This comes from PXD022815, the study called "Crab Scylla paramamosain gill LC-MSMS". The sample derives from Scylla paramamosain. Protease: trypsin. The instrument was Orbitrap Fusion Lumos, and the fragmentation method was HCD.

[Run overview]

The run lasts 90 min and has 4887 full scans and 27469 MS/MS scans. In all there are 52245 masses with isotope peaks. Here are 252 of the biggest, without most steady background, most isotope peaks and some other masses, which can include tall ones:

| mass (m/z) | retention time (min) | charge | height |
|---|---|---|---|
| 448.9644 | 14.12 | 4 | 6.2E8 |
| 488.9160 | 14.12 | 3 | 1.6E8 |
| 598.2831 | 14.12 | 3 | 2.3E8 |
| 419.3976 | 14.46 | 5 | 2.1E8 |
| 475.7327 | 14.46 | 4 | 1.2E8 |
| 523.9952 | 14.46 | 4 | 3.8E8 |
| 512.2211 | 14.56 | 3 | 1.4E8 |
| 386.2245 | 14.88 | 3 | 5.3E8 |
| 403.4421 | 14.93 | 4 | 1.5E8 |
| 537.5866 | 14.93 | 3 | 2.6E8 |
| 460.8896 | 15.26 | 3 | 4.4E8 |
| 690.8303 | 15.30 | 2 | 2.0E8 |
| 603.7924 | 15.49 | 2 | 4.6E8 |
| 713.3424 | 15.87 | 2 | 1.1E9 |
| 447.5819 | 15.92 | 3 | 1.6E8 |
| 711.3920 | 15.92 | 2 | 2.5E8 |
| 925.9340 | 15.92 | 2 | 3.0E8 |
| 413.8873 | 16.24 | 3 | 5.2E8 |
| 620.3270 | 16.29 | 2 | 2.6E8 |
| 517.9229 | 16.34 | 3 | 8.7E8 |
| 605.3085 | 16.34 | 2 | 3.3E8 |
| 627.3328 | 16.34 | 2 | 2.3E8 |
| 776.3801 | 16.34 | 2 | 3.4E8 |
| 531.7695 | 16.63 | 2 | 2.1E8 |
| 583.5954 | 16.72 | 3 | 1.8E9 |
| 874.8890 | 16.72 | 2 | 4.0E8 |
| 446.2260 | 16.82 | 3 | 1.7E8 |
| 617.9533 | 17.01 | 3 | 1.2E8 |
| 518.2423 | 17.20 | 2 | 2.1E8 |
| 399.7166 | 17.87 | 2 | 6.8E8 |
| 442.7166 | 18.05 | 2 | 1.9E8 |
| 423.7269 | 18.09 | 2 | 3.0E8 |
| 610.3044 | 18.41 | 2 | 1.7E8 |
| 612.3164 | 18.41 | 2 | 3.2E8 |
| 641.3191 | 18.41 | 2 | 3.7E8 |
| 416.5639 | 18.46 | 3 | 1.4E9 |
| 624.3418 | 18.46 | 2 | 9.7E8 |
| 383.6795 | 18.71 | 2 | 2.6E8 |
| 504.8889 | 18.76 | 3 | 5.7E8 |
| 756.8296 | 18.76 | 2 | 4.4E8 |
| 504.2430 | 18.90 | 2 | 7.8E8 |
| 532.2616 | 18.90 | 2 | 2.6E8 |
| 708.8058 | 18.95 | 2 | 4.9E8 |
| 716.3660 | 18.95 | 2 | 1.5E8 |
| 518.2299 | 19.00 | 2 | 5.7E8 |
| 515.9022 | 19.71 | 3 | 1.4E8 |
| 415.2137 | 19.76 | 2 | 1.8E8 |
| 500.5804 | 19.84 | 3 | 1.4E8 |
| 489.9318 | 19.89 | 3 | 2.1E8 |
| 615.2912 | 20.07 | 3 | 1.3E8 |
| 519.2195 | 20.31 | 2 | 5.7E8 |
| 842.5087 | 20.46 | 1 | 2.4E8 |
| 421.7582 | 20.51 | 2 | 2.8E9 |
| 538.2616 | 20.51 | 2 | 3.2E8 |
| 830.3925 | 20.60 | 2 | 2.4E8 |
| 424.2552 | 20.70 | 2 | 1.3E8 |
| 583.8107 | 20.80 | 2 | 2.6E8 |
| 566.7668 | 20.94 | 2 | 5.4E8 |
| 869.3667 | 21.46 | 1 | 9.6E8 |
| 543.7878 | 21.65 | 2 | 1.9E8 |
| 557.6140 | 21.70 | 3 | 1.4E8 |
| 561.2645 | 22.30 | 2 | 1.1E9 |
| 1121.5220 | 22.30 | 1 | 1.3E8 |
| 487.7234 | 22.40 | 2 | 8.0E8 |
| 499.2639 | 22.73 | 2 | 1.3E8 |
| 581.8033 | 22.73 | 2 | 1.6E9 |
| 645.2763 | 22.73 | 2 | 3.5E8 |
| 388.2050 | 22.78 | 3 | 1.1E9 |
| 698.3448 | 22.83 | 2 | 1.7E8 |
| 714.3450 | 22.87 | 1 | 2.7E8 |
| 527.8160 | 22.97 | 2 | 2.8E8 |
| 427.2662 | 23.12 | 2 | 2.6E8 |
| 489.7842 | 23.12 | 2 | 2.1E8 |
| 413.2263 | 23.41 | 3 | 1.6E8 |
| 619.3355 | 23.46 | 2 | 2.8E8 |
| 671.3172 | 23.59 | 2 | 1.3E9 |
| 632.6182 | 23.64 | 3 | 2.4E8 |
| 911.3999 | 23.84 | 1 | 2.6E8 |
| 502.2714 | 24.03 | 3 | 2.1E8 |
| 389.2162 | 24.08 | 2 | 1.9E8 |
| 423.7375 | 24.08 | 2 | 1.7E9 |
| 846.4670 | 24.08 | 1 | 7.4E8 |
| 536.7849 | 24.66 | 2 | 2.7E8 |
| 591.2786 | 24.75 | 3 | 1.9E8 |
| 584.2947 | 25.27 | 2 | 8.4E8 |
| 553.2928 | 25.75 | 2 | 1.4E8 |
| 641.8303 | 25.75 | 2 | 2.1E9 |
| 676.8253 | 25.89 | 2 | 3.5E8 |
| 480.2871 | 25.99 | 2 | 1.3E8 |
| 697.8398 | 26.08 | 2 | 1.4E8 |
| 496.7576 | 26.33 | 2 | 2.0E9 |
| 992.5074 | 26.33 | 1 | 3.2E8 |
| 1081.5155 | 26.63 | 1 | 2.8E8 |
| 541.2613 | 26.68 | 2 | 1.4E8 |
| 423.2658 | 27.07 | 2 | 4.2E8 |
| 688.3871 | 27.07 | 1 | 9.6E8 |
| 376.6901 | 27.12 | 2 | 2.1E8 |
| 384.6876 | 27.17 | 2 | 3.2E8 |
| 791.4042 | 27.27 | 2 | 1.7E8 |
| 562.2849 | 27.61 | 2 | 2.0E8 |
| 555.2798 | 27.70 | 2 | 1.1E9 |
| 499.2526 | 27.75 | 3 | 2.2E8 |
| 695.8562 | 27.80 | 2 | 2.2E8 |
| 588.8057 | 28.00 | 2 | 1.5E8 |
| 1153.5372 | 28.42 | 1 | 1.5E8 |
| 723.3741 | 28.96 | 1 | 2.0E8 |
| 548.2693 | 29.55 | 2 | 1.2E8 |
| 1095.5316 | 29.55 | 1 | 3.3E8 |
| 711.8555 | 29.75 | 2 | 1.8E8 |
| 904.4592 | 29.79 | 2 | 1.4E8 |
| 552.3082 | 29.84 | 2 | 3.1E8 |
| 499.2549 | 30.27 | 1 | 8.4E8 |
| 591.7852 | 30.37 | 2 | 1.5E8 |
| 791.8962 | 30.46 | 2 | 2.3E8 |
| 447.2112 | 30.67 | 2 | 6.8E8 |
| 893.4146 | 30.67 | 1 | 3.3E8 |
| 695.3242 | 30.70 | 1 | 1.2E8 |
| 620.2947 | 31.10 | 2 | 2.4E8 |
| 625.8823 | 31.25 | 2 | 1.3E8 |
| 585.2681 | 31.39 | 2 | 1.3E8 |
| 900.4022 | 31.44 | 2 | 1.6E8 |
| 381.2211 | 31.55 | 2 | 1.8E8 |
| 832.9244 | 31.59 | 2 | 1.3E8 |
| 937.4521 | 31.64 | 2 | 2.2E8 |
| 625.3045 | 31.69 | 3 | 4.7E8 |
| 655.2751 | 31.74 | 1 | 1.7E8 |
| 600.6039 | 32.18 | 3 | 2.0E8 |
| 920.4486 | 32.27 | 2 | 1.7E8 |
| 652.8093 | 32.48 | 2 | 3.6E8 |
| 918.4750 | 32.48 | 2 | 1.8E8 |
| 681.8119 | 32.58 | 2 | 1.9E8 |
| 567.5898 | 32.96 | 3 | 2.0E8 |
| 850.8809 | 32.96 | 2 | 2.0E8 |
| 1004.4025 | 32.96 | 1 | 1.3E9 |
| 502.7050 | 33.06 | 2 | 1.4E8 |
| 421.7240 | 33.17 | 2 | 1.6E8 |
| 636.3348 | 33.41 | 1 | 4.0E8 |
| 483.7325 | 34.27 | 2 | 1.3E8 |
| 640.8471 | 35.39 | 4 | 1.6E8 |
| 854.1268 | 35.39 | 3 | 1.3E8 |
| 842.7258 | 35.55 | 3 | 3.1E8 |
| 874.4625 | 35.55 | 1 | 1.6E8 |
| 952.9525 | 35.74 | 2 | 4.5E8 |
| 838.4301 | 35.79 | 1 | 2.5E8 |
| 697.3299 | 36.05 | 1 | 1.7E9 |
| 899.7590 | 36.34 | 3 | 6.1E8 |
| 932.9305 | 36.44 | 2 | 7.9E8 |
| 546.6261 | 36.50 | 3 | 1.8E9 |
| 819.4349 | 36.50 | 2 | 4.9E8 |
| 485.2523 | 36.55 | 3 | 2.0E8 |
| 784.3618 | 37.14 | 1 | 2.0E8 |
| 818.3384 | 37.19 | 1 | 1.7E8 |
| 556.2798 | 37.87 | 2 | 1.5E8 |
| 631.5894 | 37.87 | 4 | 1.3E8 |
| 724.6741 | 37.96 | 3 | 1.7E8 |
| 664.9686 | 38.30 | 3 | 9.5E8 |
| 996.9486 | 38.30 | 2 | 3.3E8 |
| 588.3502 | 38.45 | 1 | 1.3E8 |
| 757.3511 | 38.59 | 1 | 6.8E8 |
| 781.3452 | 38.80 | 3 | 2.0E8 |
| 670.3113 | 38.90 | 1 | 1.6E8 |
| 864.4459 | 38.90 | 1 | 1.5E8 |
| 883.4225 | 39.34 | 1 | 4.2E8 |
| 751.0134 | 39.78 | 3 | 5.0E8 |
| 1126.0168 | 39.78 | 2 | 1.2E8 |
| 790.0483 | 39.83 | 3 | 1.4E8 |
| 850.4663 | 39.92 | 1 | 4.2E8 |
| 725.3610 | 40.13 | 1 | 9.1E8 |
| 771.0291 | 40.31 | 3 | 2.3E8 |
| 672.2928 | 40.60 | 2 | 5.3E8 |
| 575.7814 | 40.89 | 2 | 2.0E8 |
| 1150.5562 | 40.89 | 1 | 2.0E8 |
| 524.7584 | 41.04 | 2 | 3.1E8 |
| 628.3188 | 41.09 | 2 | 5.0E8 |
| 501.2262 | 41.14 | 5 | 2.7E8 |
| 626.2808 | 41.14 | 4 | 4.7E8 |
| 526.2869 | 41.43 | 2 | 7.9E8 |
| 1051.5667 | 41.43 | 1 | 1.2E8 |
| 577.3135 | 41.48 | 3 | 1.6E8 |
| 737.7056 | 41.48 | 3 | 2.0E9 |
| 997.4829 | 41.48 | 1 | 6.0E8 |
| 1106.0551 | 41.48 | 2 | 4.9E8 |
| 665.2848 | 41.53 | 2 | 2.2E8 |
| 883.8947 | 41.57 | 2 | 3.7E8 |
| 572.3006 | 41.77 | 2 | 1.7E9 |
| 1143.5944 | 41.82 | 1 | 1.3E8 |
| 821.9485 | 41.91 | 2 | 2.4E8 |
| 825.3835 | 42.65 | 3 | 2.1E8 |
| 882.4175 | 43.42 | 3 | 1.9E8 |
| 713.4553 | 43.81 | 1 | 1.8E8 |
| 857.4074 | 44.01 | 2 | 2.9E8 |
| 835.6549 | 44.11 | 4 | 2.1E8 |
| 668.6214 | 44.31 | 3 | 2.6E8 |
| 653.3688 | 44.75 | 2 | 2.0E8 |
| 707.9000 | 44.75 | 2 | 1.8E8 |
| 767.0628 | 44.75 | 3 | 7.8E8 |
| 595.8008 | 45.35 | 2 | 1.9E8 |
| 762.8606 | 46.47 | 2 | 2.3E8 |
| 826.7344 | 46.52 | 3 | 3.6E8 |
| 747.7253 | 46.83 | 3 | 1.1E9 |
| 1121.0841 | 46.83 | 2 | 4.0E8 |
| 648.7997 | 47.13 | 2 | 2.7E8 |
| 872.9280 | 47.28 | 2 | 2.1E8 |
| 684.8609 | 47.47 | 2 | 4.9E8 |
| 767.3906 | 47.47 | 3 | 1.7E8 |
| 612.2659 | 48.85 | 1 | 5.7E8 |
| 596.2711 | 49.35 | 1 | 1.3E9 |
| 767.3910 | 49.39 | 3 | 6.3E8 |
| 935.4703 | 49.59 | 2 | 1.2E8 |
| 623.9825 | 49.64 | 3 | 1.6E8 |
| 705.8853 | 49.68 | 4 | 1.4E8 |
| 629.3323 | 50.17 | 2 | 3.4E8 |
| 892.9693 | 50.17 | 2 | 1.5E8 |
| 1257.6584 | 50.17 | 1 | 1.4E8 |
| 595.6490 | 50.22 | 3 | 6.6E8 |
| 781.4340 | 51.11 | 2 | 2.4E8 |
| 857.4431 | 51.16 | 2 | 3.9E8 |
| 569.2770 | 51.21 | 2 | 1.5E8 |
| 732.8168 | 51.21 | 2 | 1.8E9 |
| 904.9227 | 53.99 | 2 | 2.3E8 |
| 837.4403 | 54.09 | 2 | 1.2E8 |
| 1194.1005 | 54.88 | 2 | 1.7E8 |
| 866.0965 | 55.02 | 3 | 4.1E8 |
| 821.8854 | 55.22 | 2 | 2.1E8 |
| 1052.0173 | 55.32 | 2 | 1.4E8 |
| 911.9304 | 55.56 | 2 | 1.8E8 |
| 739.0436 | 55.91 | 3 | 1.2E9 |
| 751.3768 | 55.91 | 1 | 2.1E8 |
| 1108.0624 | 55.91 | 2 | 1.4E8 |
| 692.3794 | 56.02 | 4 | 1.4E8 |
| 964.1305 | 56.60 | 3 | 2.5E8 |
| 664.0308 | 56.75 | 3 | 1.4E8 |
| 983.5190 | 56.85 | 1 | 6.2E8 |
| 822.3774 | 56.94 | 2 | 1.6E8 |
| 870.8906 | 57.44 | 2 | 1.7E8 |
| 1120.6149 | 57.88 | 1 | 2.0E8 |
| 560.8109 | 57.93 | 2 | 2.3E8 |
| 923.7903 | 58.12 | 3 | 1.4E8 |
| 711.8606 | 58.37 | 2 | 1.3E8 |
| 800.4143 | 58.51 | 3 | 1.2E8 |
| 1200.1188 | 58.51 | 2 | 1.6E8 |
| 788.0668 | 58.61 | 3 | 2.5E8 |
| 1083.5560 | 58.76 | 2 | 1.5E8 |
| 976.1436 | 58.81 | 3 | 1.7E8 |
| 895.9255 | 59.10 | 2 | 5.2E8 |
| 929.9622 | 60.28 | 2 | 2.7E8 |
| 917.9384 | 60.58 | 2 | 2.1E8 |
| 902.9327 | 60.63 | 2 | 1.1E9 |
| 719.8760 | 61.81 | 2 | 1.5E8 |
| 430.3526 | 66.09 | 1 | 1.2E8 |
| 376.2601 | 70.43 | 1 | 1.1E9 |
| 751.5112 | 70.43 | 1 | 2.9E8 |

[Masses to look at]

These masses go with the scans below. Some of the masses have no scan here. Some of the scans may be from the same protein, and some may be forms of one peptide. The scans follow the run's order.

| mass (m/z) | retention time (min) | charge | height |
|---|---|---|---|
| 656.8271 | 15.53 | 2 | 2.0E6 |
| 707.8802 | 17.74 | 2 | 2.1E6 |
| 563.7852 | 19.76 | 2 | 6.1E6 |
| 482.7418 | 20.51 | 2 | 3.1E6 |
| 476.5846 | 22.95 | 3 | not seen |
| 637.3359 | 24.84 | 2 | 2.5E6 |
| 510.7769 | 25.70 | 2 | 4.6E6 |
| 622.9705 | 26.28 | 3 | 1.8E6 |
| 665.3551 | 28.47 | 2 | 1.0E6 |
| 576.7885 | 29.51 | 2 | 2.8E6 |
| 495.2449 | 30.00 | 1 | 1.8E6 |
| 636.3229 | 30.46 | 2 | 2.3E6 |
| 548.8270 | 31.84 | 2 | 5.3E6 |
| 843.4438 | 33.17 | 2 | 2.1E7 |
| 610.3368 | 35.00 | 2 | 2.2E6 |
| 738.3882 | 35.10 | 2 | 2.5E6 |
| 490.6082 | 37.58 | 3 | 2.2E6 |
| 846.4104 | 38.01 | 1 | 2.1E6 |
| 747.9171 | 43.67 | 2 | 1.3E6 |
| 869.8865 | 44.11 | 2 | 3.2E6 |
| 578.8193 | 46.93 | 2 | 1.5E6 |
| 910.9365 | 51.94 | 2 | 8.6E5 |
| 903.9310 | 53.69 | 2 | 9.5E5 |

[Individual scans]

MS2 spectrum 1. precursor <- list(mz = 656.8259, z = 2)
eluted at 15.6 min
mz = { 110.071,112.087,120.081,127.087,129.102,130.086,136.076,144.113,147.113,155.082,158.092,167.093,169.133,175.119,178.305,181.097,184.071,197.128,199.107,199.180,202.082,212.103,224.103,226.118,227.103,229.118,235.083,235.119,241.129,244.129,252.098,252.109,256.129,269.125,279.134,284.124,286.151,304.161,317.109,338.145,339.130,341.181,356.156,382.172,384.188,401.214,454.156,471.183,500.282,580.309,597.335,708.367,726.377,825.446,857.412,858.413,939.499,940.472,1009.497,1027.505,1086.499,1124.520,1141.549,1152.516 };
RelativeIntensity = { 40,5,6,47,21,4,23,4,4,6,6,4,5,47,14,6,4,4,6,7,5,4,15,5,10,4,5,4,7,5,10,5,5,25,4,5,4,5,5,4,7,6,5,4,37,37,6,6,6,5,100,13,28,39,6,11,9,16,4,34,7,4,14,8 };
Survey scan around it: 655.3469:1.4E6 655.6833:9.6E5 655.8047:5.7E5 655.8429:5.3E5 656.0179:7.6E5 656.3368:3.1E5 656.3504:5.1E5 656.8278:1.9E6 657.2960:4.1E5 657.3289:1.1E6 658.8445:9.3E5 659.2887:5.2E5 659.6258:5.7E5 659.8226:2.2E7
Putative IDs:
* (+43.01)-KNSDVEPVPER, 0.70
* K(+43.01)NSDVEPVPER, 0.15
Protein: Hemocytin (O3P69_017069, A0AAW0TU39)
Assignments for the first candidate: 175.119 is y1, 304.161 is y2, 401.214 is y3, 500.282 is y4, 597.335 is y5, 726.377 is y6, 825.446 is y7, 940.472 is y8, 1027.505 is y9, 1141.549 is y10, 286.151 is b2, 1009.497 is b9, 158.092 is y1-NH3, 384.188 is y3-NH3, 580.309 is y5-NH3, 708.367 is y6-H2O, 1124.520 is y10-NH3, 269.125 is b2-NH3, 356.156 is b3-NH3, 471.183 is b4-NH3, 144.113 is a1, 169.133 is internal-PV-CO, 184.071 is internal-NS-H2O, 197.128 is internal-PV, 199.107 is internal-EP-CO, 202.082 is internal-NS, 227.103 is internal-EP, 229.118 is internal-VE, 317.109 is internal-NSD, 112.087 is imm. R-NH3

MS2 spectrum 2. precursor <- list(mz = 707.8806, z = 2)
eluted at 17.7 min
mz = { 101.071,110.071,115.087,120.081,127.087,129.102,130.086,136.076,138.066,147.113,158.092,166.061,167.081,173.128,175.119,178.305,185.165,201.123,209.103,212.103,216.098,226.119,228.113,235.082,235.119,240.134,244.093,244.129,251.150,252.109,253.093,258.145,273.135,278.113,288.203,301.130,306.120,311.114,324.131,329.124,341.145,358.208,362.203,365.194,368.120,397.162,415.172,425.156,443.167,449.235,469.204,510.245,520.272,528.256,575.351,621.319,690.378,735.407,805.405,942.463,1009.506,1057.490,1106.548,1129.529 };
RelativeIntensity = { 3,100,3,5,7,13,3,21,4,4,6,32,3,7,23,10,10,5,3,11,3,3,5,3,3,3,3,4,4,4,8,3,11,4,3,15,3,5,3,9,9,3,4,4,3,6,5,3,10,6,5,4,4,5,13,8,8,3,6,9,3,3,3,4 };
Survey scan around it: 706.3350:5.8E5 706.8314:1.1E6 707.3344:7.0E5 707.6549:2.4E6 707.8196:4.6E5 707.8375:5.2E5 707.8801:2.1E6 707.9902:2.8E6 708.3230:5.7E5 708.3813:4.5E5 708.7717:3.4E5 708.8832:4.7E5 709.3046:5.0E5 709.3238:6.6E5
Putative IDs:
* VIPNEQITASSQK, 0.90
Protein: Hemocytin (O3P69_017069, A0AAW0TU39)
Assignments: 147.113 is y1, 362.203 is y3, 449.235 is y4, 520.272 is y5, 621.319 is y6, 129.102 is y1-H2O, 130.086 is y1-NH3, 258.145 is y2-NH3, 185.165 is a2, 101.071 is imm. Q

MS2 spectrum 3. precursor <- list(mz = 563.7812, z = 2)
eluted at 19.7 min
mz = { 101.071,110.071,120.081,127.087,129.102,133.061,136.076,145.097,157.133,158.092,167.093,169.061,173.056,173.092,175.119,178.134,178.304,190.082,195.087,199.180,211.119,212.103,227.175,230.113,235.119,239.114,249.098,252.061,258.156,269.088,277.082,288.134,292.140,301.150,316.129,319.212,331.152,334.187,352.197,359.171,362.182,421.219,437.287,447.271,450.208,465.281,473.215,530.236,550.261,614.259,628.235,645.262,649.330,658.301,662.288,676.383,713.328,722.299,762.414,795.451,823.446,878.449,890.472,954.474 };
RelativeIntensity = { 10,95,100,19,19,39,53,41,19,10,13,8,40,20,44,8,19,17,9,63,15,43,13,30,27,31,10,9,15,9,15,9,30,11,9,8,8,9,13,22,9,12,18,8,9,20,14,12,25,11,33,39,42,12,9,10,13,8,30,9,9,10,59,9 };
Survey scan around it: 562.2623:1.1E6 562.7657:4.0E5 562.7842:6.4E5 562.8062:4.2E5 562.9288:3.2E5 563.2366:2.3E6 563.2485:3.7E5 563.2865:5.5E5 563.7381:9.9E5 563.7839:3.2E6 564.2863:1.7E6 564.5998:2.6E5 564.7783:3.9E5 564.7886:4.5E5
Putative IDs:
* TAGALVEYM(+15.99)R, 0.99
Protein: Protein disulfide-isomerase (O3P69_011559, A0AAW0T7D0)
Assignments: 175.119 is y1, 614.259 is y4, 713.328 is y5, 954.474 is y8, 173.092 is b2, 230.113 is b3, 301.150 is b4, 158.092 is y1-NH3, 258.156 is y2-CH4SO, 421.219 is y3-CH4SO, 550.261 is y4-CH4SO, 649.330 is y5-CH4SO, 762.414 is y6-CH4SO, 890.472 is y8-CH4SO, 212.103 is b3-H2O, 145.097 is a2, 136.076 is imm. Y

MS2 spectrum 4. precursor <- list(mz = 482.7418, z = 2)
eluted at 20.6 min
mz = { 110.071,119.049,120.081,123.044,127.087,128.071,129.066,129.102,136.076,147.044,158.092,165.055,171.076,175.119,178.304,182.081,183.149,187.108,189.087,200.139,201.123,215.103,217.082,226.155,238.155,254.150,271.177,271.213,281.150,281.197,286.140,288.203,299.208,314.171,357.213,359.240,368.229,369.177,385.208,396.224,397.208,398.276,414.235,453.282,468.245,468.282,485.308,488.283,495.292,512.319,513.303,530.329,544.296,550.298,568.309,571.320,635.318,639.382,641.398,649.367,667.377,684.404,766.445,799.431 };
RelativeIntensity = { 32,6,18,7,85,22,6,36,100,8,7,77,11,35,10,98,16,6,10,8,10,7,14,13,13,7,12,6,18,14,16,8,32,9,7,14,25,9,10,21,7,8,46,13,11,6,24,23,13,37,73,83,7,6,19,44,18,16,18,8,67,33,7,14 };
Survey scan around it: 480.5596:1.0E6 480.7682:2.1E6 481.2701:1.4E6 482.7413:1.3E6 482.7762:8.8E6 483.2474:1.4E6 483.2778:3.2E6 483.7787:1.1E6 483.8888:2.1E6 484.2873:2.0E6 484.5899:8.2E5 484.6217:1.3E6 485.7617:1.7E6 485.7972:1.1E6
Putative IDs:
* TDIM(+15.99)EALR, 0.90
Protein: asparaginase (O3P69_004645, A0AAW0UAH9)
Assignments: 175.119 is y1, 288.203 is y2, 359.240 is y3, 488.283 is y4, 635.318 is y5, 217.082 is b2, 158.092 is y1-NH3, 271.177 is y2-NH3, 571.320 is y5-CH4SO, 684.404 is y6-CH4SO, 799.431 is y7-CH4SO, 189.087 is a2

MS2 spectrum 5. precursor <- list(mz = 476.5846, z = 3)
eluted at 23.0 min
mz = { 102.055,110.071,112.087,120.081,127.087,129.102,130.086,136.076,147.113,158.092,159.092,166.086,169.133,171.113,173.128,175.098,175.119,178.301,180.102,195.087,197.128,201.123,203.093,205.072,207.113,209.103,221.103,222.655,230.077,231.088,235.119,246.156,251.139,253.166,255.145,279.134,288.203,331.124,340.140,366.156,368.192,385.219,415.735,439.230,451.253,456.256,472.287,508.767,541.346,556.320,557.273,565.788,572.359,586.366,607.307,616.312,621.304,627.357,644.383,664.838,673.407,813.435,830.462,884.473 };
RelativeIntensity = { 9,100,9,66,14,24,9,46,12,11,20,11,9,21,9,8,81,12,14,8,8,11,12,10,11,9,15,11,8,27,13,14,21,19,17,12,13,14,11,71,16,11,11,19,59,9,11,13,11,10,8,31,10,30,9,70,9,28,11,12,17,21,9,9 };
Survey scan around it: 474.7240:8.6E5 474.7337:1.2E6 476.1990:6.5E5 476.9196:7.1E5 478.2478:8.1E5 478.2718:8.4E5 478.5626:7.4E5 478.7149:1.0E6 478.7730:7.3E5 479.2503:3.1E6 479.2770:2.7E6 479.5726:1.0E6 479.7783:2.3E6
Putative IDs:
* VPTNDAWAEIRR, 0.99
Protein: FAS1 domain-containing protein (O3P69_006417, A0AAW0U3W5)
Assignments: 175.119 is y1, 222.655 is y3^2, 644.383 is y5, 830.462 is y6, 415.735 is y6^2, 451.253 is y7^2, 508.767 is y8^2, 565.788 is y9^2, 616.312 is y10^2, 664.838 is y11^2, 197.128 is b2, 158.092 is y1-NH3, 556.320 is y4-NH3, 627.357 is y5-NH3, 813.435 is y6-NH3, 884.473 is y7-NH3, 557.273 is y9-NH3^2, 607.307 is y10-H2O^2, 169.133 is a2, 331.124 is internal-TND, 102.055 is imm. E, 112.087 is imm. R-NH3, 159.092 is imm. W

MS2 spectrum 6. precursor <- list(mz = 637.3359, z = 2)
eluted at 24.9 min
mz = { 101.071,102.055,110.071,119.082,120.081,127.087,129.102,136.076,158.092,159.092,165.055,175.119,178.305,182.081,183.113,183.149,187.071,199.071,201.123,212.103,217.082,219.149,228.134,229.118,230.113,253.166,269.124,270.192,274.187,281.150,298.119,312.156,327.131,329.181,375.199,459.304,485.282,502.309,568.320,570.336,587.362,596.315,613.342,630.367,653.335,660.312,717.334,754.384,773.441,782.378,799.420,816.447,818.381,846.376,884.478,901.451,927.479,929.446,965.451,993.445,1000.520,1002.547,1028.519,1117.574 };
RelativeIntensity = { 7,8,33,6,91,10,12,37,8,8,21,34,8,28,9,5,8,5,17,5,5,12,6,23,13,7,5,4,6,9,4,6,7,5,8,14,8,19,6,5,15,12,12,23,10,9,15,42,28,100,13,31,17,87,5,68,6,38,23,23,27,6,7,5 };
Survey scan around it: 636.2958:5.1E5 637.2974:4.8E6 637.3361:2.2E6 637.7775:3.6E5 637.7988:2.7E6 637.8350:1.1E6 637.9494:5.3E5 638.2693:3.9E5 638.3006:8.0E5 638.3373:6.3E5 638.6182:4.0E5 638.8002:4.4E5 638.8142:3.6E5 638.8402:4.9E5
Putative IDs:
* LDTQWQGK(+43.01)VR, 0.90
Protein: Hemocytin (O3P69_017069, A0AAW0TU39)
Assignments: 175.119 is y1, 274.187 is y2, 502.309 is y4, 630.367 is y5, 816.447 is y6, 229.118 is b2, 158.092 is y1-NH3, 485.282 is y4-NH3, 613.342 is y5-NH3, 799.420 is y6-NH3, 927.479 is y7-NH3, 1028.519 is y8-NH3, 312.156 is b3-H2O, 201.123 is a2, 101.071 is imm. Q, 159.092 is imm. W

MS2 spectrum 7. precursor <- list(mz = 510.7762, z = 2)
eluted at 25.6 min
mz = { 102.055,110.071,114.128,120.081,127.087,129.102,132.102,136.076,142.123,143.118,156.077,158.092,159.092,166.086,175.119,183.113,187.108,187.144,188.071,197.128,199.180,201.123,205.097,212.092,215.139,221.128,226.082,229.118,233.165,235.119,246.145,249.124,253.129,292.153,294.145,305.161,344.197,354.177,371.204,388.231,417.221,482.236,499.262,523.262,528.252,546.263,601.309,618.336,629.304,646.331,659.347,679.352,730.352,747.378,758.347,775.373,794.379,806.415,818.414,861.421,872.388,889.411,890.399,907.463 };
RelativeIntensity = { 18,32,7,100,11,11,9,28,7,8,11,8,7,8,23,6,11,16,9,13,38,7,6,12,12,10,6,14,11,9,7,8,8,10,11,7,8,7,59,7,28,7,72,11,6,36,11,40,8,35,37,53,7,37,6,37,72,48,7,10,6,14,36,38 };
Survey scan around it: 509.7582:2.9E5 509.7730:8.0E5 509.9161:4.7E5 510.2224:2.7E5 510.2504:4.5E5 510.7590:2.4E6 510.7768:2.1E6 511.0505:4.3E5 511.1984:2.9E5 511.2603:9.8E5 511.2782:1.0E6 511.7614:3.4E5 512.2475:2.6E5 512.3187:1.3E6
Putative IDs:
* ITFLEGQGR, 0.99
Protein: Lethal giant larvae homologue 2 domain-containing protein (O3P69_019122, A0AAW0SUN9)
Assignments: 175.119 is y1, 417.221 is y4, 546.263 is y5, 659.347 is y6, 806.415 is y7, 907.463 is y8, 215.139 is b2, 158.092 is y1-NH3, 528.252 is y5-H2O, 197.128 is b2-H2O, 344.197 is b3-H2O, 187.144 is a2, 102.055 is imm. E, 120.081 is imm. F

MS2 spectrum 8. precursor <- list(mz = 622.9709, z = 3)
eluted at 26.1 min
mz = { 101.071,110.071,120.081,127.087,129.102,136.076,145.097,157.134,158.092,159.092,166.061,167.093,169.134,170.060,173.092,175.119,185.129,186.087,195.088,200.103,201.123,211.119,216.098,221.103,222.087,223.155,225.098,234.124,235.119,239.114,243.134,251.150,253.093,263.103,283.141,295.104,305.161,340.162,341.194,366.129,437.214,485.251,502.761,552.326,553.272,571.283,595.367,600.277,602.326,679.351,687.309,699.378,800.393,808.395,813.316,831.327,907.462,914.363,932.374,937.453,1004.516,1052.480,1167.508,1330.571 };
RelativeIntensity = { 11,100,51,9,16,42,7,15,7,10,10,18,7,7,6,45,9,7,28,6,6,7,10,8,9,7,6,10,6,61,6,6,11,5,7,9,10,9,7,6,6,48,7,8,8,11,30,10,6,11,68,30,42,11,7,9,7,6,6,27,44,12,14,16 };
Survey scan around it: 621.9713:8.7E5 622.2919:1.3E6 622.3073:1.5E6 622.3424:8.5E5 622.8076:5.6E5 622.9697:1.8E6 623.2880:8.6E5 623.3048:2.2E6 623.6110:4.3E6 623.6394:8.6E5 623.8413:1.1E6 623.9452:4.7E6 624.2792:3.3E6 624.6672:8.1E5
Putative IDs:
* IANFDSNTPVENKFDR, 0.90
Protein: Hemocytin (O3P69_017069, A0AAW0TU39)
Assignments: 175.119 is y1, 437.214 is y3, 679.351 is y5, 808.395 is y6, 907.462 is y7, 1004.516 is y8, 502.761 is y8^2, 185.129 is b2, 158.092 is y1-NH3, 157.134 is a2, 120.081 is imm. F

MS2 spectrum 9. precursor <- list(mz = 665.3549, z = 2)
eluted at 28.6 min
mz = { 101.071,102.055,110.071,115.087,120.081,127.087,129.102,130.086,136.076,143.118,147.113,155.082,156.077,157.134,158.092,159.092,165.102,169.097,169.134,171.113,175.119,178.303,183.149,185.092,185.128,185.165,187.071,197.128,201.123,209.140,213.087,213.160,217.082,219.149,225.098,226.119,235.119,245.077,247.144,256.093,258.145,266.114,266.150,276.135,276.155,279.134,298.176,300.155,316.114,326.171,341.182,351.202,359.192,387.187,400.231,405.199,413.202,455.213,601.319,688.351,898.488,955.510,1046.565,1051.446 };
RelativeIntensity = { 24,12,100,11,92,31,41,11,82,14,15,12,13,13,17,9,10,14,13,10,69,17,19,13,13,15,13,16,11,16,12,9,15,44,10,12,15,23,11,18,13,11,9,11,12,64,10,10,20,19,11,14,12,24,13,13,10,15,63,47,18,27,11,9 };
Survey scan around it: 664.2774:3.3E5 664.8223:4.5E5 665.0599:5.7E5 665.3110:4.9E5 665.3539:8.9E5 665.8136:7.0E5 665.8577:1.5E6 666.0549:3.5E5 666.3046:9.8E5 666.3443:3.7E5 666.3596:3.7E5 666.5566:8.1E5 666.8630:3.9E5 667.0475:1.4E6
Putative IDs:
* VFQGPISPVEEK, 0.99
Protein: Hemocytin (O3P69_017069, A0AAW0TU39)
Assignments: 147.113 is y1, 276.155 is y2, 405.199 is y3, 601.319 is y5, 688.351 is y6, 898.488 is y8, 955.510 is y9, 247.144 is b2, 129.102 is y1-H2O, 130.086 is y1-NH3, 258.145 is y2-H2O, 387.187 is y3-H2O, 219.149 is a2, 298.176 is internal-PIS, 326.171 is internal-PVE, 413.202 is internal-SPVE, 455.213 is internal-PVEE, 101.071 is imm. Q, 102.055 is imm. E, 120.081 is imm. F

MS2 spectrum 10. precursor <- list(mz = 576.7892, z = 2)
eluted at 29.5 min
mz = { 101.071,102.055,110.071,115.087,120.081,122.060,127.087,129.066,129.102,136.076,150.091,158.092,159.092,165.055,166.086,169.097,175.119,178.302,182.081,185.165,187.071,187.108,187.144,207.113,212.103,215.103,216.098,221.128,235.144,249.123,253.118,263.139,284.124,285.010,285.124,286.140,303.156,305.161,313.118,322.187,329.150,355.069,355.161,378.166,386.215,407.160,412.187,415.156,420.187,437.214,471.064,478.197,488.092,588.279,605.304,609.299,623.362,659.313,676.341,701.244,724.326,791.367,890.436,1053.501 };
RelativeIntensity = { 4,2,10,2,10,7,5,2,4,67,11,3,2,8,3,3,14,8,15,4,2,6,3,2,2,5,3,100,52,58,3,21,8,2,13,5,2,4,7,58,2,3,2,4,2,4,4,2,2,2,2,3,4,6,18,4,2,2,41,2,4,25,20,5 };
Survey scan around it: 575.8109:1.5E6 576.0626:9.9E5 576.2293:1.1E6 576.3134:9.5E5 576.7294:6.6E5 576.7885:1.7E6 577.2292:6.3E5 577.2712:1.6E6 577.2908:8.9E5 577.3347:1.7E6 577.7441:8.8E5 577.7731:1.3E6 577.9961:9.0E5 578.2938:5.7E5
Putative IDs:
* VYVDAPADFR, 0.99
Protein: Hemocytin (O3P69_017069, A0AAW0TU39)
Assignments: 175.119 is y1, 322.187 is y2, 437.214 is y3, 605.304 is y5, 303.156 is y5^2, 676.341 is y6, 791.367 is y7, 890.436 is y8, 1053.501 is y9, 263.139 is b2, 158.092 is y1-NH3, 305.161 is y2-NH3, 420.187 is y3-NH3, 588.279 is y5-NH3, 659.313 is y6-NH3, 235.144 is a2, 169.097 is internal-AP, 187.071 is internal-DA, 187.108 is internal-VD-CO, 215.103 is internal-VD, 284.124 is internal-DAP, 286.140 is internal-VDA, 355.161 is internal-DAPA, 378.166 is internal-YVD, 120.081 is imm. F, 136.076 is imm. Y

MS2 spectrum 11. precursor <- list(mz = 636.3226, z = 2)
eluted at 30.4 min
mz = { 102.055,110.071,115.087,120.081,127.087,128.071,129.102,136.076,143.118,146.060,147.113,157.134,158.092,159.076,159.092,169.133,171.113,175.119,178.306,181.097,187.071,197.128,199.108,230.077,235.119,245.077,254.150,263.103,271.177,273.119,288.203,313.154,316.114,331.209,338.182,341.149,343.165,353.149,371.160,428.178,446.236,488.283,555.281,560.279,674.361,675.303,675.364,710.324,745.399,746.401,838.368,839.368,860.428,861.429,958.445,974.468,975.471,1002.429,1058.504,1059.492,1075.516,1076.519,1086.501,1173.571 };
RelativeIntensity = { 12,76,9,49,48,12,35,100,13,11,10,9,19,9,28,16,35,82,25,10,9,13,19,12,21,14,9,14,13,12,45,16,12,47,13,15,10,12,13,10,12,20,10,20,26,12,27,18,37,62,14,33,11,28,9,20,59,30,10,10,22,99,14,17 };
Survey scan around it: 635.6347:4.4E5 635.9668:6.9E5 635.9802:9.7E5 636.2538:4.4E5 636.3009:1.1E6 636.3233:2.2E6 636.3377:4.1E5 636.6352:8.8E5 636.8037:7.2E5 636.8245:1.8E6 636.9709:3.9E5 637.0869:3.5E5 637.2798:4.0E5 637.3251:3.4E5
Against scan 5, the neutral mass is about 156.10 Da lighter. Shared peaks include that scan's b2 and y1. Shifted by that mass: scan 5's y5 to 488.283 (y4 here), y6 to 674.361 (y5 here).
Putative IDs:
* VPTNDAWAEIR, 0.99
Protein: FAS1 domain-containing protein (O3P69_006417, A0AAW0U3W5)
Assignments: 175.119 is y1, 288.203 is y2, 488.283 is y4, 674.361 is y5, 745.399 is y6, 860.428 is y7, 974.468 is y8, 1075.516 is y9, 197.128 is b2, 158.092 is y1-NH3, 271.177 is y2-NH3, 838.368 is b8-NH3, 169.133 is a2, 428.178 is internal-PTND, 102.055 is imm. E, 159.092 is imm. W

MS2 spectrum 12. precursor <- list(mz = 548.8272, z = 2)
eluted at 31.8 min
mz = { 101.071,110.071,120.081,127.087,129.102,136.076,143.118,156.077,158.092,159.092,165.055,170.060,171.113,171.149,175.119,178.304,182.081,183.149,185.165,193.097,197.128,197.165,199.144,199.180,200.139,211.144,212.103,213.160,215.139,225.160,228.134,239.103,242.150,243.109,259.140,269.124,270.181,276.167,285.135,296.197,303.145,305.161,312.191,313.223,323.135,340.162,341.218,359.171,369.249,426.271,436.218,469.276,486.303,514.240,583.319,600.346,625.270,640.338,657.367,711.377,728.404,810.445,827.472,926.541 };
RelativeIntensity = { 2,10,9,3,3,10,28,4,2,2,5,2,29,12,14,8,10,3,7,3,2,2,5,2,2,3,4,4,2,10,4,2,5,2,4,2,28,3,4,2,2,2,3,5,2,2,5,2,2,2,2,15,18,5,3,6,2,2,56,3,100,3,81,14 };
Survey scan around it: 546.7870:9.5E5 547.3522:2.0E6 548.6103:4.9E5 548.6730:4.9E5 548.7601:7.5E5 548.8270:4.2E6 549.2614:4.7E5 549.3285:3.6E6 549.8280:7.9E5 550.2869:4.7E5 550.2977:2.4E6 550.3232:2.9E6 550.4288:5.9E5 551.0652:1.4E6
Putative IDs:
* GLVVAGNPLTR, 0.99
Protein: Hemocytin (O3P69_017069, A0AAW0TU39)
Assignments: 175.119 is y1, 276.167 is y2, 486.303 is y4, 600.346 is y5, 657.367 is y6, 728.404 is y7, 827.472 is y8, 926.541 is y9, 171.113 is b2, 270.181 is b3, 369.249 is b4, 158.092 is y1-NH3, 259.140 is y2-NH3, 469.276 is y4-NH3, 583.319 is y5-NH3, 640.338 is y6-NH3, 711.377 is y7-NH3, 810.445 is y8-NH3, 143.118 is a2, 171.149 is internal-VV-CO, 183.149 is internal-PL-CO, 185.165 is internal-LV-CO, 197.128 is internal-LT-H2O, 199.144 is internal-VV, 211.144 is internal-PL, 212.103 is internal-NP, 213.160 is internal-LV, 215.139 is internal-LT, 228.134 is internal-VAG, 243.109 is internal-AGN, 269.124 is internal-GNP, 312.191 is internal-PLT, 340.162 is internal-AGNP

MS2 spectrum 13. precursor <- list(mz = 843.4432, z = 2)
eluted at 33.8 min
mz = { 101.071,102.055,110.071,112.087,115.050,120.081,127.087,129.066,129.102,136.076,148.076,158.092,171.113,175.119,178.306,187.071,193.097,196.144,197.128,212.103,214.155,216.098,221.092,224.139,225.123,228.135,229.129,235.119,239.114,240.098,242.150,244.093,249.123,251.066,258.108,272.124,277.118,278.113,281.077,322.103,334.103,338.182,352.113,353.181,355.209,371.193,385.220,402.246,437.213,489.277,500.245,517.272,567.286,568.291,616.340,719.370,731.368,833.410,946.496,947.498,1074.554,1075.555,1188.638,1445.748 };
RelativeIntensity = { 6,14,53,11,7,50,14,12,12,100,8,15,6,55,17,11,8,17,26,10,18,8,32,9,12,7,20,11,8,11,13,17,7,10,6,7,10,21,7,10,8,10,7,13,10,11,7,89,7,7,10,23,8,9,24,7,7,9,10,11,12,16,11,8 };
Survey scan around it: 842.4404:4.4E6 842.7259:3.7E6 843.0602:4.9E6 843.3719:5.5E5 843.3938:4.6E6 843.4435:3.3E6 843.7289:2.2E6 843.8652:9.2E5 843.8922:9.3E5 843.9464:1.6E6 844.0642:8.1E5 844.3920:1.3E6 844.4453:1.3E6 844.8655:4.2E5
Putative IDs:
* QLEQIQLNTENISR, 0.99
Protein: FAS1 domain-containing protein (O3P69_006417, A0AAW0U3W5)
Assignments: 175.119 is y1, 489.277 is y4, 719.370 is y6, 833.410 is y7, 946.496 is y8, 1074.554 is y9, 242.150 is b2, 371.193 is b3, 158.092 is y1-NH3, 224.139 is b2-H2O, 225.123 is b2-NH3, 353.181 is b3-H2O, 101.071 is a1, 214.155 is a2, 102.055 is imm. E, 112.087 is imm. R-NH3, 947.498 is y8 13C

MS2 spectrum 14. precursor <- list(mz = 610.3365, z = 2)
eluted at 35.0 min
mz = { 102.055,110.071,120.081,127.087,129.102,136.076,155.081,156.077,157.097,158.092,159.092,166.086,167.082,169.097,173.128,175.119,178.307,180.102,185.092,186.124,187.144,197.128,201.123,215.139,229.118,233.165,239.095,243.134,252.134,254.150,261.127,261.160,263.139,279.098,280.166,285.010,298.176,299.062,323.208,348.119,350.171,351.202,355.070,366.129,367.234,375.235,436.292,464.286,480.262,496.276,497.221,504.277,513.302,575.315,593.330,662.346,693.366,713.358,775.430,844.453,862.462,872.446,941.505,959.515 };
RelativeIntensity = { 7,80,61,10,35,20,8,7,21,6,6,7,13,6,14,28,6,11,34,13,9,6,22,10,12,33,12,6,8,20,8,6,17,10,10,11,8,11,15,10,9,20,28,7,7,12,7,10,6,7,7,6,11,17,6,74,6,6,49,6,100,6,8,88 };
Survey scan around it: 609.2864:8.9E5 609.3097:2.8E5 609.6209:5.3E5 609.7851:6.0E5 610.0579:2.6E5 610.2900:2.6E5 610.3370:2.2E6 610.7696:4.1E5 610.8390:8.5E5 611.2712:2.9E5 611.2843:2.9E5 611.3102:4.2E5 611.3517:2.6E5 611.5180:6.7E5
Putative IDs:
* IFPSISAETVR, 0.99
Protein: asparaginase (O3P69_004645, A0AAW0UAH9)
Assignments: 175.119 is y1, 375.235 is y3, 504.277 is y4, 575.315 is y5, 662.346 is y6, 775.430 is y7, 862.462 is y8, 959.515 is y9, 480.262 is y9^2, 261.160 is b2, 158.092 is y1-NH3, 844.453 is y8-H2O, 941.505 is y9-H2O, 233.165 is a2, 157.097 is internal-PS-CO, 167.082 is internal-PS-H2O, 173.128 is internal-SI-CO, 185.092 is internal-PS, 201.123 is internal-SI, 280.166 is internal-PSI-H2O, 298.176 is internal-PSI, 102.055 is imm. E, 120.081 is imm. F

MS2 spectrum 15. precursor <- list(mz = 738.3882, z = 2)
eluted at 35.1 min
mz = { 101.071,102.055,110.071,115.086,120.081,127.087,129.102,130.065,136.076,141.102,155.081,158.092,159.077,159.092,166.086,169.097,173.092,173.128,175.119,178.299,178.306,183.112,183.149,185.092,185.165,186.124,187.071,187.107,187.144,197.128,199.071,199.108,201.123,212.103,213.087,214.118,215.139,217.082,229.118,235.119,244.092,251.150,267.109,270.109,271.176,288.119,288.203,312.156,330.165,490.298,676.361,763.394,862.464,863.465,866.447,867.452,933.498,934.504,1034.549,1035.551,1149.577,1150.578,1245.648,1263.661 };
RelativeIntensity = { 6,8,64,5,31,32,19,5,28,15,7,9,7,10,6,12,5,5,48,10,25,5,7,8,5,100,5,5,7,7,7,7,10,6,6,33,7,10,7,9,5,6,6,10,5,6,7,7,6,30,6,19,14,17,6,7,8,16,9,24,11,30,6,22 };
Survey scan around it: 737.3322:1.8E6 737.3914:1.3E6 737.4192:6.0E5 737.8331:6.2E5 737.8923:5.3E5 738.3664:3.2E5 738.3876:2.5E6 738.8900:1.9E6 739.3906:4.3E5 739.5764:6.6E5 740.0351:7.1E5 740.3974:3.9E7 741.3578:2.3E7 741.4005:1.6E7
Putative IDs:
* NVIDTAVSADTTIR, 0.99
Protein: BRO1 domain-containing protein (O3P69_010403, A0AAW0TT00)
Assignments: 175.119 is y1, 288.203 is y2, 490.298 is y4, 676.361 is y6, 763.394 is y7, 862.464 is y8, 933.498 is y9, 1034.549 is y10, 1149.577 is y11, 214.118 is b2, 158.092 is y1-NH3, 271.176 is y2-NH3, 186.124 is a2, 270.109 is internal-DTA-H2O, 288.119 is internal-DTA, 312.156 is internal-IDT-H2O, 330.165 is internal-IDT

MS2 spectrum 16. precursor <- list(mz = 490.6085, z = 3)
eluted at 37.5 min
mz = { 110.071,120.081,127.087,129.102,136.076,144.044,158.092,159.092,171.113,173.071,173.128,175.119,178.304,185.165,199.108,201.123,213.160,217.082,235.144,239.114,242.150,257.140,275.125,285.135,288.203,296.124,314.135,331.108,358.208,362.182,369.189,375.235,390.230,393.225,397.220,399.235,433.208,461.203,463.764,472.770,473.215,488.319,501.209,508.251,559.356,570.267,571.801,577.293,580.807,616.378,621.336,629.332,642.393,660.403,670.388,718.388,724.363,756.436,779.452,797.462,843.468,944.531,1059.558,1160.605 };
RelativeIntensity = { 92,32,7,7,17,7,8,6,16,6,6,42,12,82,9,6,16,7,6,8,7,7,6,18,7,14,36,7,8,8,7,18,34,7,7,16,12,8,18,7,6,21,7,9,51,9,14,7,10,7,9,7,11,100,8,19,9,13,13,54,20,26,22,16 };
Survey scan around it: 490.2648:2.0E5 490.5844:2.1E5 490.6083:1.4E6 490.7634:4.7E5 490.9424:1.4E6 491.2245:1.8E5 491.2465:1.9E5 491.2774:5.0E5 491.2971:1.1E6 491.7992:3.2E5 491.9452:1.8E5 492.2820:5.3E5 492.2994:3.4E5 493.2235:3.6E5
Putative IDs:
* IVPTDFHTAISLR, 0.99
Protein: Hemocytin (O3P69_017069, A0AAW0TU39)
Assignments: 175.119 is y1, 288.203 is y2, 375.235 is y3, 488.319 is y4, 559.356 is y5, 660.403 is y6, 797.462 is y7, 399.235 is y7^2, 944.531 is y8, 472.770 is y8^2, 1059.558 is y9, 1160.605 is y10, 580.807 is y10^2, 629.332 is y11^2, 213.160 is b2, 158.092 is y1-NH3, 358.208 is y3-NH3, 642.393 is y6-H2O, 779.452 is y7-H2O, 390.230 is y7-H2O^2, 463.764 is y8-H2O^2, 571.801 is y10-H2O^2, 185.165 is a2, 171.113 is internal-PT-CO, 173.128 is internal-IS-CO, 199.108 is internal-PT, 201.123 is internal-IS, 217.082 is internal-TD, 239.114 is internal-HT, 257.140 is internal-FH-CO, 285.135 is internal-FH, 296.124 is internal-PTD-H2O, 314.135 is internal-PTD, 461.203 is internal-PTDF, 501.209 is internal-TDFH, 110.071 is imm. H, 120.081 is imm. F

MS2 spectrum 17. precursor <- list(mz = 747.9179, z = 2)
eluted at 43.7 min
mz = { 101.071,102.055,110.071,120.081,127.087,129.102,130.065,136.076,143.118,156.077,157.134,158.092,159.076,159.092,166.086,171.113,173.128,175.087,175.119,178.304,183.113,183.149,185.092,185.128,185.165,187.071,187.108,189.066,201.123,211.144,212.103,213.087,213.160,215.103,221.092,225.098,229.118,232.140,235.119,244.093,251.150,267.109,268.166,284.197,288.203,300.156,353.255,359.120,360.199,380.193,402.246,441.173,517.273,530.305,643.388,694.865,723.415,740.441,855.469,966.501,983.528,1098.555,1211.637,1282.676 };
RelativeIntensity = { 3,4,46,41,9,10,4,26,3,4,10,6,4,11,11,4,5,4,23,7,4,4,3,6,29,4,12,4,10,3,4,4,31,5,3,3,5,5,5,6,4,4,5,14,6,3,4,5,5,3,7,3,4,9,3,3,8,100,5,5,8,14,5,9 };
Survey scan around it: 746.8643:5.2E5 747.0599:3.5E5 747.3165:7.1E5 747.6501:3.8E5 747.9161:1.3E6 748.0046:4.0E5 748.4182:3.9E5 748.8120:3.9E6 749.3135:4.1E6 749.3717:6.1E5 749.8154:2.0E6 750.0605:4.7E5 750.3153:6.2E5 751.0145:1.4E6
Putative IDs:
* VIAIDQDPLGIQGR, 0.99
Protein: a variant or close relative of Alpha-galactosidase (O3P69_012540, A0AAW0SID6)
Assignments: 175.119 is y1, 232.140 is y2, 360.199 is y3, 530.305 is y5, 643.388 is y6, 740.441 is y7, 855.469 is y8, 983.528 is y9, 1098.555 is y10, 1211.637 is y11, 1282.676 is y12, 213.160 is b2, 284.197 is b3, 158.092 is y1-NH3, 723.415 is y7-NH3, 966.501 is y9-NH3, 185.165 is a2, 143.118 is internal-LG-CO, 157.134 is internal-IA-CO, 171.113 is internal-LG, 183.149 is internal-PL-CO, 185.092 is internal-DP-CO, 185.128 is internal-IA, 201.123 is internal-ID-CO, 211.144 is internal-PL, 213.087 is internal-DP, 229.118 is internal-ID, 244.093 is internal-DQ, 268.166 is internal-PLG, 300.156 is internal-AID, 359.120 is internal-DQD, 101.071 is imm. Q

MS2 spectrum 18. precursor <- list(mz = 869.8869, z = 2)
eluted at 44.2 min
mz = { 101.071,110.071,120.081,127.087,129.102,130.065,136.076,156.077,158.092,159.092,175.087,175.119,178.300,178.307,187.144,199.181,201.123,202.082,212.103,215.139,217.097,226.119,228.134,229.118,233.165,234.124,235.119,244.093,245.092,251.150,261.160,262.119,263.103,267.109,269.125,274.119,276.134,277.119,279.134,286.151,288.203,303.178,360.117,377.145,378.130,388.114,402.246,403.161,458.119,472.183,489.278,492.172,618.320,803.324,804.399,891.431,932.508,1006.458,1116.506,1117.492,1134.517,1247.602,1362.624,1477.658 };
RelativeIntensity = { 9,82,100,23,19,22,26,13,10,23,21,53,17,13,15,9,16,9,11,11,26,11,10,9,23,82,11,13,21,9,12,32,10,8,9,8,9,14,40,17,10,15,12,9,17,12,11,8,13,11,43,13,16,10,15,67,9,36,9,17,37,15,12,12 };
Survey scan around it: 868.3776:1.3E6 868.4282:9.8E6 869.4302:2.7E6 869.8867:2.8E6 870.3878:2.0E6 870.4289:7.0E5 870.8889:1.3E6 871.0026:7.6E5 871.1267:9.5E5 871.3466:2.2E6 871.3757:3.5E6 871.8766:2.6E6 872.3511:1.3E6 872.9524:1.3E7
Putative IDs:
* NFDDIQDSWESVQR, 0.99
Protein: Alpha-galactosidase (O3P69_012540, A0AAW0SID6)
Assignments: 175.119 is y1, 303.178 is y2, 402.246 is y3, 489.278 is y4, 618.320 is y5, 804.399 is y6, 891.431 is y7, 1006.458 is y8, 1134.517 is y9, 1247.602 is y10, 1362.624 is y11, 1477.658 is y12, 262.119 is b2, 377.145 is b3, 492.172 is b4, 158.092 is y1-NH3, 286.151 is y2-NH3, 1116.506 is y9-H2O, 1117.492 is y9-NH3, 245.092 is b2-NH3, 360.117 is b3-NH3, 234.124 is a2, 201.123 is internal-DI-CO, 228.134 is internal-VQ, 229.118 is internal-DI, 244.093 is internal-QD, 263.103 is internal-FD, 274.119 is internal-SW, 378.130 is internal-FDD, 403.161 is internal-SWE, 101.071 is imm. Q, 120.081 is imm. F, 159.092 is imm. W

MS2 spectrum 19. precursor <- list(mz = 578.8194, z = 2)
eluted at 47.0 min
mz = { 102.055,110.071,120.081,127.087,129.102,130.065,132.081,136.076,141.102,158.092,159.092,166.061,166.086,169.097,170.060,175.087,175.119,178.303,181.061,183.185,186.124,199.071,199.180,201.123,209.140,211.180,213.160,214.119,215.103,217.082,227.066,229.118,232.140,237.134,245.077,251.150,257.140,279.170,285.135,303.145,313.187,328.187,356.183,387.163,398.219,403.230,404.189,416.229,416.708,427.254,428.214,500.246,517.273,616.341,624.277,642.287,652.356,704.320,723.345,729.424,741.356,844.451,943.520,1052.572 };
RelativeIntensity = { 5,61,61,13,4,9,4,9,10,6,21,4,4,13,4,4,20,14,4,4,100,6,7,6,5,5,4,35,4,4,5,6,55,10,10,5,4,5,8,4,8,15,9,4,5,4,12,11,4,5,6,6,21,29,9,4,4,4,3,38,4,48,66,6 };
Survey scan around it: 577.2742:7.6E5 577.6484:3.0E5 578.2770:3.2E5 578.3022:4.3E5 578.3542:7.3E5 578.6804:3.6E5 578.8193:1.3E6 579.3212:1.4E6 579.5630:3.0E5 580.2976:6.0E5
Putative IDs:
* NVVDIVLGDGR, 0.99
Protein: FAS1 domain-containing protein (O3P69_006221, A0AAW0U9L5)
Assignments: 175.119 is y1, 232.140 is y2, 404.189 is y4, 517.273 is y5, 616.341 is y6, 729.424 is y7, 844.451 is y8, 943.520 is y9, 214.119 is b2, 313.187 is b3, 428.214 is b4, 158.092 is y1-NH3, 387.163 is y4-NH3, 500.246 is y5-NH3, 186.124 is a2, 201.123 is internal-DI-CO, 213.160 is internal-IV, 215.103 is internal-VD, 229.118 is internal-DI, 328.187 is internal-VDI, 427.254 is internal-VVDI

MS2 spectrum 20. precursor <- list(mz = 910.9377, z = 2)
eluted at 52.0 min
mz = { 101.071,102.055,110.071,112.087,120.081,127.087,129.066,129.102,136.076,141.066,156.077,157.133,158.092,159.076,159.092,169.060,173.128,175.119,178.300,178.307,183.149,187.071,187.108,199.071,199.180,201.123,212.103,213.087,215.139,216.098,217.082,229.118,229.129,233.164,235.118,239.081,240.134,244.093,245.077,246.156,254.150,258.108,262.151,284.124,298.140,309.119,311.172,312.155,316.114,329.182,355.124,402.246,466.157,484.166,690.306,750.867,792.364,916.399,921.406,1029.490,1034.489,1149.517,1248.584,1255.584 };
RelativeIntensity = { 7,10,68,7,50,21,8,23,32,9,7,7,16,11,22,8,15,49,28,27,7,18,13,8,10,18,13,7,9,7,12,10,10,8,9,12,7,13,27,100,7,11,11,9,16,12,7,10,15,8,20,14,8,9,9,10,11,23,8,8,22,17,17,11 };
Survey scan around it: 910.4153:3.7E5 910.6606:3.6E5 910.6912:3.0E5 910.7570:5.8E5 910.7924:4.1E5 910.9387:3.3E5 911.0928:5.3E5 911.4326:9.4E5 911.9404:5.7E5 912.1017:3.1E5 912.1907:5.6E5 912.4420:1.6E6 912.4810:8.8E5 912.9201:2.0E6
Putative IDs:
* ASVDSLVDLEWSQESR, 0.99
Protein: asparaginase (O3P69_004645, A0AAW0UAH9)
Assignments: 175.119 is y1, 262.151 is y2, 792.364 is y6, 921.406 is y7, 1034.489 is y8, 1149.517 is y9, 1248.584 is y10, 159.076 is b2, 158.092 is y1-NH3, 141.066 is b2-H2O, 240.134 is b3-H2O, 101.071 is imm. Q, 102.055 is imm. E, 112.087 is imm. R-NH3, 159.092 is imm. W

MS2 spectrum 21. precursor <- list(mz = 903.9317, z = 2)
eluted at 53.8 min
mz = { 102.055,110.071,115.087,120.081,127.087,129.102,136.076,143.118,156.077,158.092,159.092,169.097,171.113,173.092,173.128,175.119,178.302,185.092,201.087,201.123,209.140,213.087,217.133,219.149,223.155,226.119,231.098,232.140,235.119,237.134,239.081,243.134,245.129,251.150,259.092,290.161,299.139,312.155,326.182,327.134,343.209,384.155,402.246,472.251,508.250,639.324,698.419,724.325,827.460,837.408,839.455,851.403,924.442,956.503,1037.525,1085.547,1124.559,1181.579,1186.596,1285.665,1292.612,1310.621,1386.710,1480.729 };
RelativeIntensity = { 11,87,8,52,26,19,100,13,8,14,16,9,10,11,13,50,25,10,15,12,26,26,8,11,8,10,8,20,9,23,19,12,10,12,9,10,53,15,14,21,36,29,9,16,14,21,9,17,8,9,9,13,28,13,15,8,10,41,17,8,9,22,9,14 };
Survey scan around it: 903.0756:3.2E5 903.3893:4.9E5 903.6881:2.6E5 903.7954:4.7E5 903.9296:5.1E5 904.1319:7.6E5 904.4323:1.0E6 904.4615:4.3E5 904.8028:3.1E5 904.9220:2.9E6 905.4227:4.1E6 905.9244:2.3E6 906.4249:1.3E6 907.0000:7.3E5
Putative IDs:
* YYGLEGSLSISEFEGR, 0.99
Protein: FAS1 domain-containing protein (O3P69_006417, A0AAW0U3W5)
Assignments: 175.119 is y1, 232.140 is y2, 508.250 is y4, 724.325 is y6, 837.408 is y7, 924.442 is y8, 1037.525 is y9, 1124.559 is y10, 1181.579 is y11, 1310.621 is y12, 1480.729 is y14, 327.134 is b2, 384.155 is b3, 158.092 is y1-NH3, 1292.612 is y12-H2O, 299.139 is a2, 143.118 is internal-GL-CO, 171.113 is internal-GL, 173.128 is internal-SL-CO, 201.123 is internal-SL, 243.134 is internal-LE, 102.055 is imm. E, 120.081 is imm. F, 136.076 is imm. Y

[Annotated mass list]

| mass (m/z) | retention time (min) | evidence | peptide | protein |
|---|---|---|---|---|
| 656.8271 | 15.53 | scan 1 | (+43.01)-KNSDVEPVPER (site uncertain) | Hemocytin (A0AAW0TU39) |
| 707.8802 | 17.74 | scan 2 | VIPNEQITASSQK | Hemocytin (A0AAW0TU39) |
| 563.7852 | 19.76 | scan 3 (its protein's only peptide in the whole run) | TAGALVEYM(+15.99)R | Protein disulfide-isomerase (A0AAW0T7D0) (rests on one peptide) |
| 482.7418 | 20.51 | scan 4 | TDIM(+15.99)EALR | asparaginase (A0AAW0UAH9) |
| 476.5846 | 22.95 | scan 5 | VPTNDAWAEIRR | FAS1 domain-containing protein (A0AAW0U3W5) |
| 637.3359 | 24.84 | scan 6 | LDTQWQGK(+43.01)VR | Hemocytin (A0AAW0TU39) |
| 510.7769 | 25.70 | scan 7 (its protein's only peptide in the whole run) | ITFLEGQGR | Lethal giant larvae homologue 2 domain-containing protein (A0AAW0SUN9) (rests on one peptide) |
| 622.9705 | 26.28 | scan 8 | IANFDSNTPVENKFDR | Hemocytin (A0AAW0TU39) |
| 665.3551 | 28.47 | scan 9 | VFQGPISPVEEK | Hemocytin (A0AAW0TU39) |
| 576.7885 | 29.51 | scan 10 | VYVDAPADFR | Hemocytin (A0AAW0TU39) |
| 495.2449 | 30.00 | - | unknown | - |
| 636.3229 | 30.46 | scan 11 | VPTNDAWAEIR | FAS1 domain-containing protein (A0AAW0U3W5) |
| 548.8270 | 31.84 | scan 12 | GLVVAGNPLTR | Hemocytin (A0AAW0TU39) |
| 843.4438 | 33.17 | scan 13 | QLEQIQLNTENISR | FAS1 domain-containing protein (A0AAW0U3W5) |
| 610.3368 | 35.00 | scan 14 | IFPSISAETVR | asparaginase (A0AAW0UAH9) |
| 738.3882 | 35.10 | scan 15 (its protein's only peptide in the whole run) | NVIDTAVSADTTIR | BRO1 domain-containing protein (A0AAW0TT00) (rests on one peptide) |
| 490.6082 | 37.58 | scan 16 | IVPTDFHTAISLR | Hemocytin (A0AAW0TU39) |
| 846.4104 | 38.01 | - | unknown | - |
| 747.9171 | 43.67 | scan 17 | VIAIDQDPLGIQGR | a variant or close relative of Alpha-galactosidase (A0AAW0SID6) |
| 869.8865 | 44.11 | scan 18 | NFDDIQDSWESVQR | Alpha-galactosidase (A0AAW0SID6) |
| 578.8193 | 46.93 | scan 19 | NVVDIVLGDGR | FAS1 domain-containing protein (A0AAW0U9L5) |
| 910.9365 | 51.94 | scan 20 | ASVDSLVDLEWSQESR | asparaginase (A0AAW0UAH9) |
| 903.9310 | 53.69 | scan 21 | YYGLEGSLSISEFEGR | FAS1 domain-containing protein (A0AAW0U3W5) |

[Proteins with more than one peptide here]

- Scans 1, 2, 6, 8, 9, 10, 12 and 16: 8 peptides of Hemocytin (O3P69_017069, A0AAW0TU39). These scans cover residues 1199-1208, 1666-1675, 1974-1984, 2189-2201, 2314-2326, 3370-3380, 3413-3424 and 3586-3601 of its 5471 residues.
- Scans 4, 14 and 20: 3 peptides of asparaginase (O3P69_004645, A0AAW0UAH9). These scans cover residues 37-52, 290-300 and 325-332 of its 649 residues.
- Scans 5, 11, 13 and 21: 4 peptides of FAS1 domain-containing protein (O3P69_006417, A0AAW0U3W5). These scans cover residues 187-202, 390-403 and 527-538 of its 701 residues.
- Scans 17 and 18: 2 peptides of Alpha-galactosidase (O3P69_012540, A0AAW0SID6) or of its close relatives.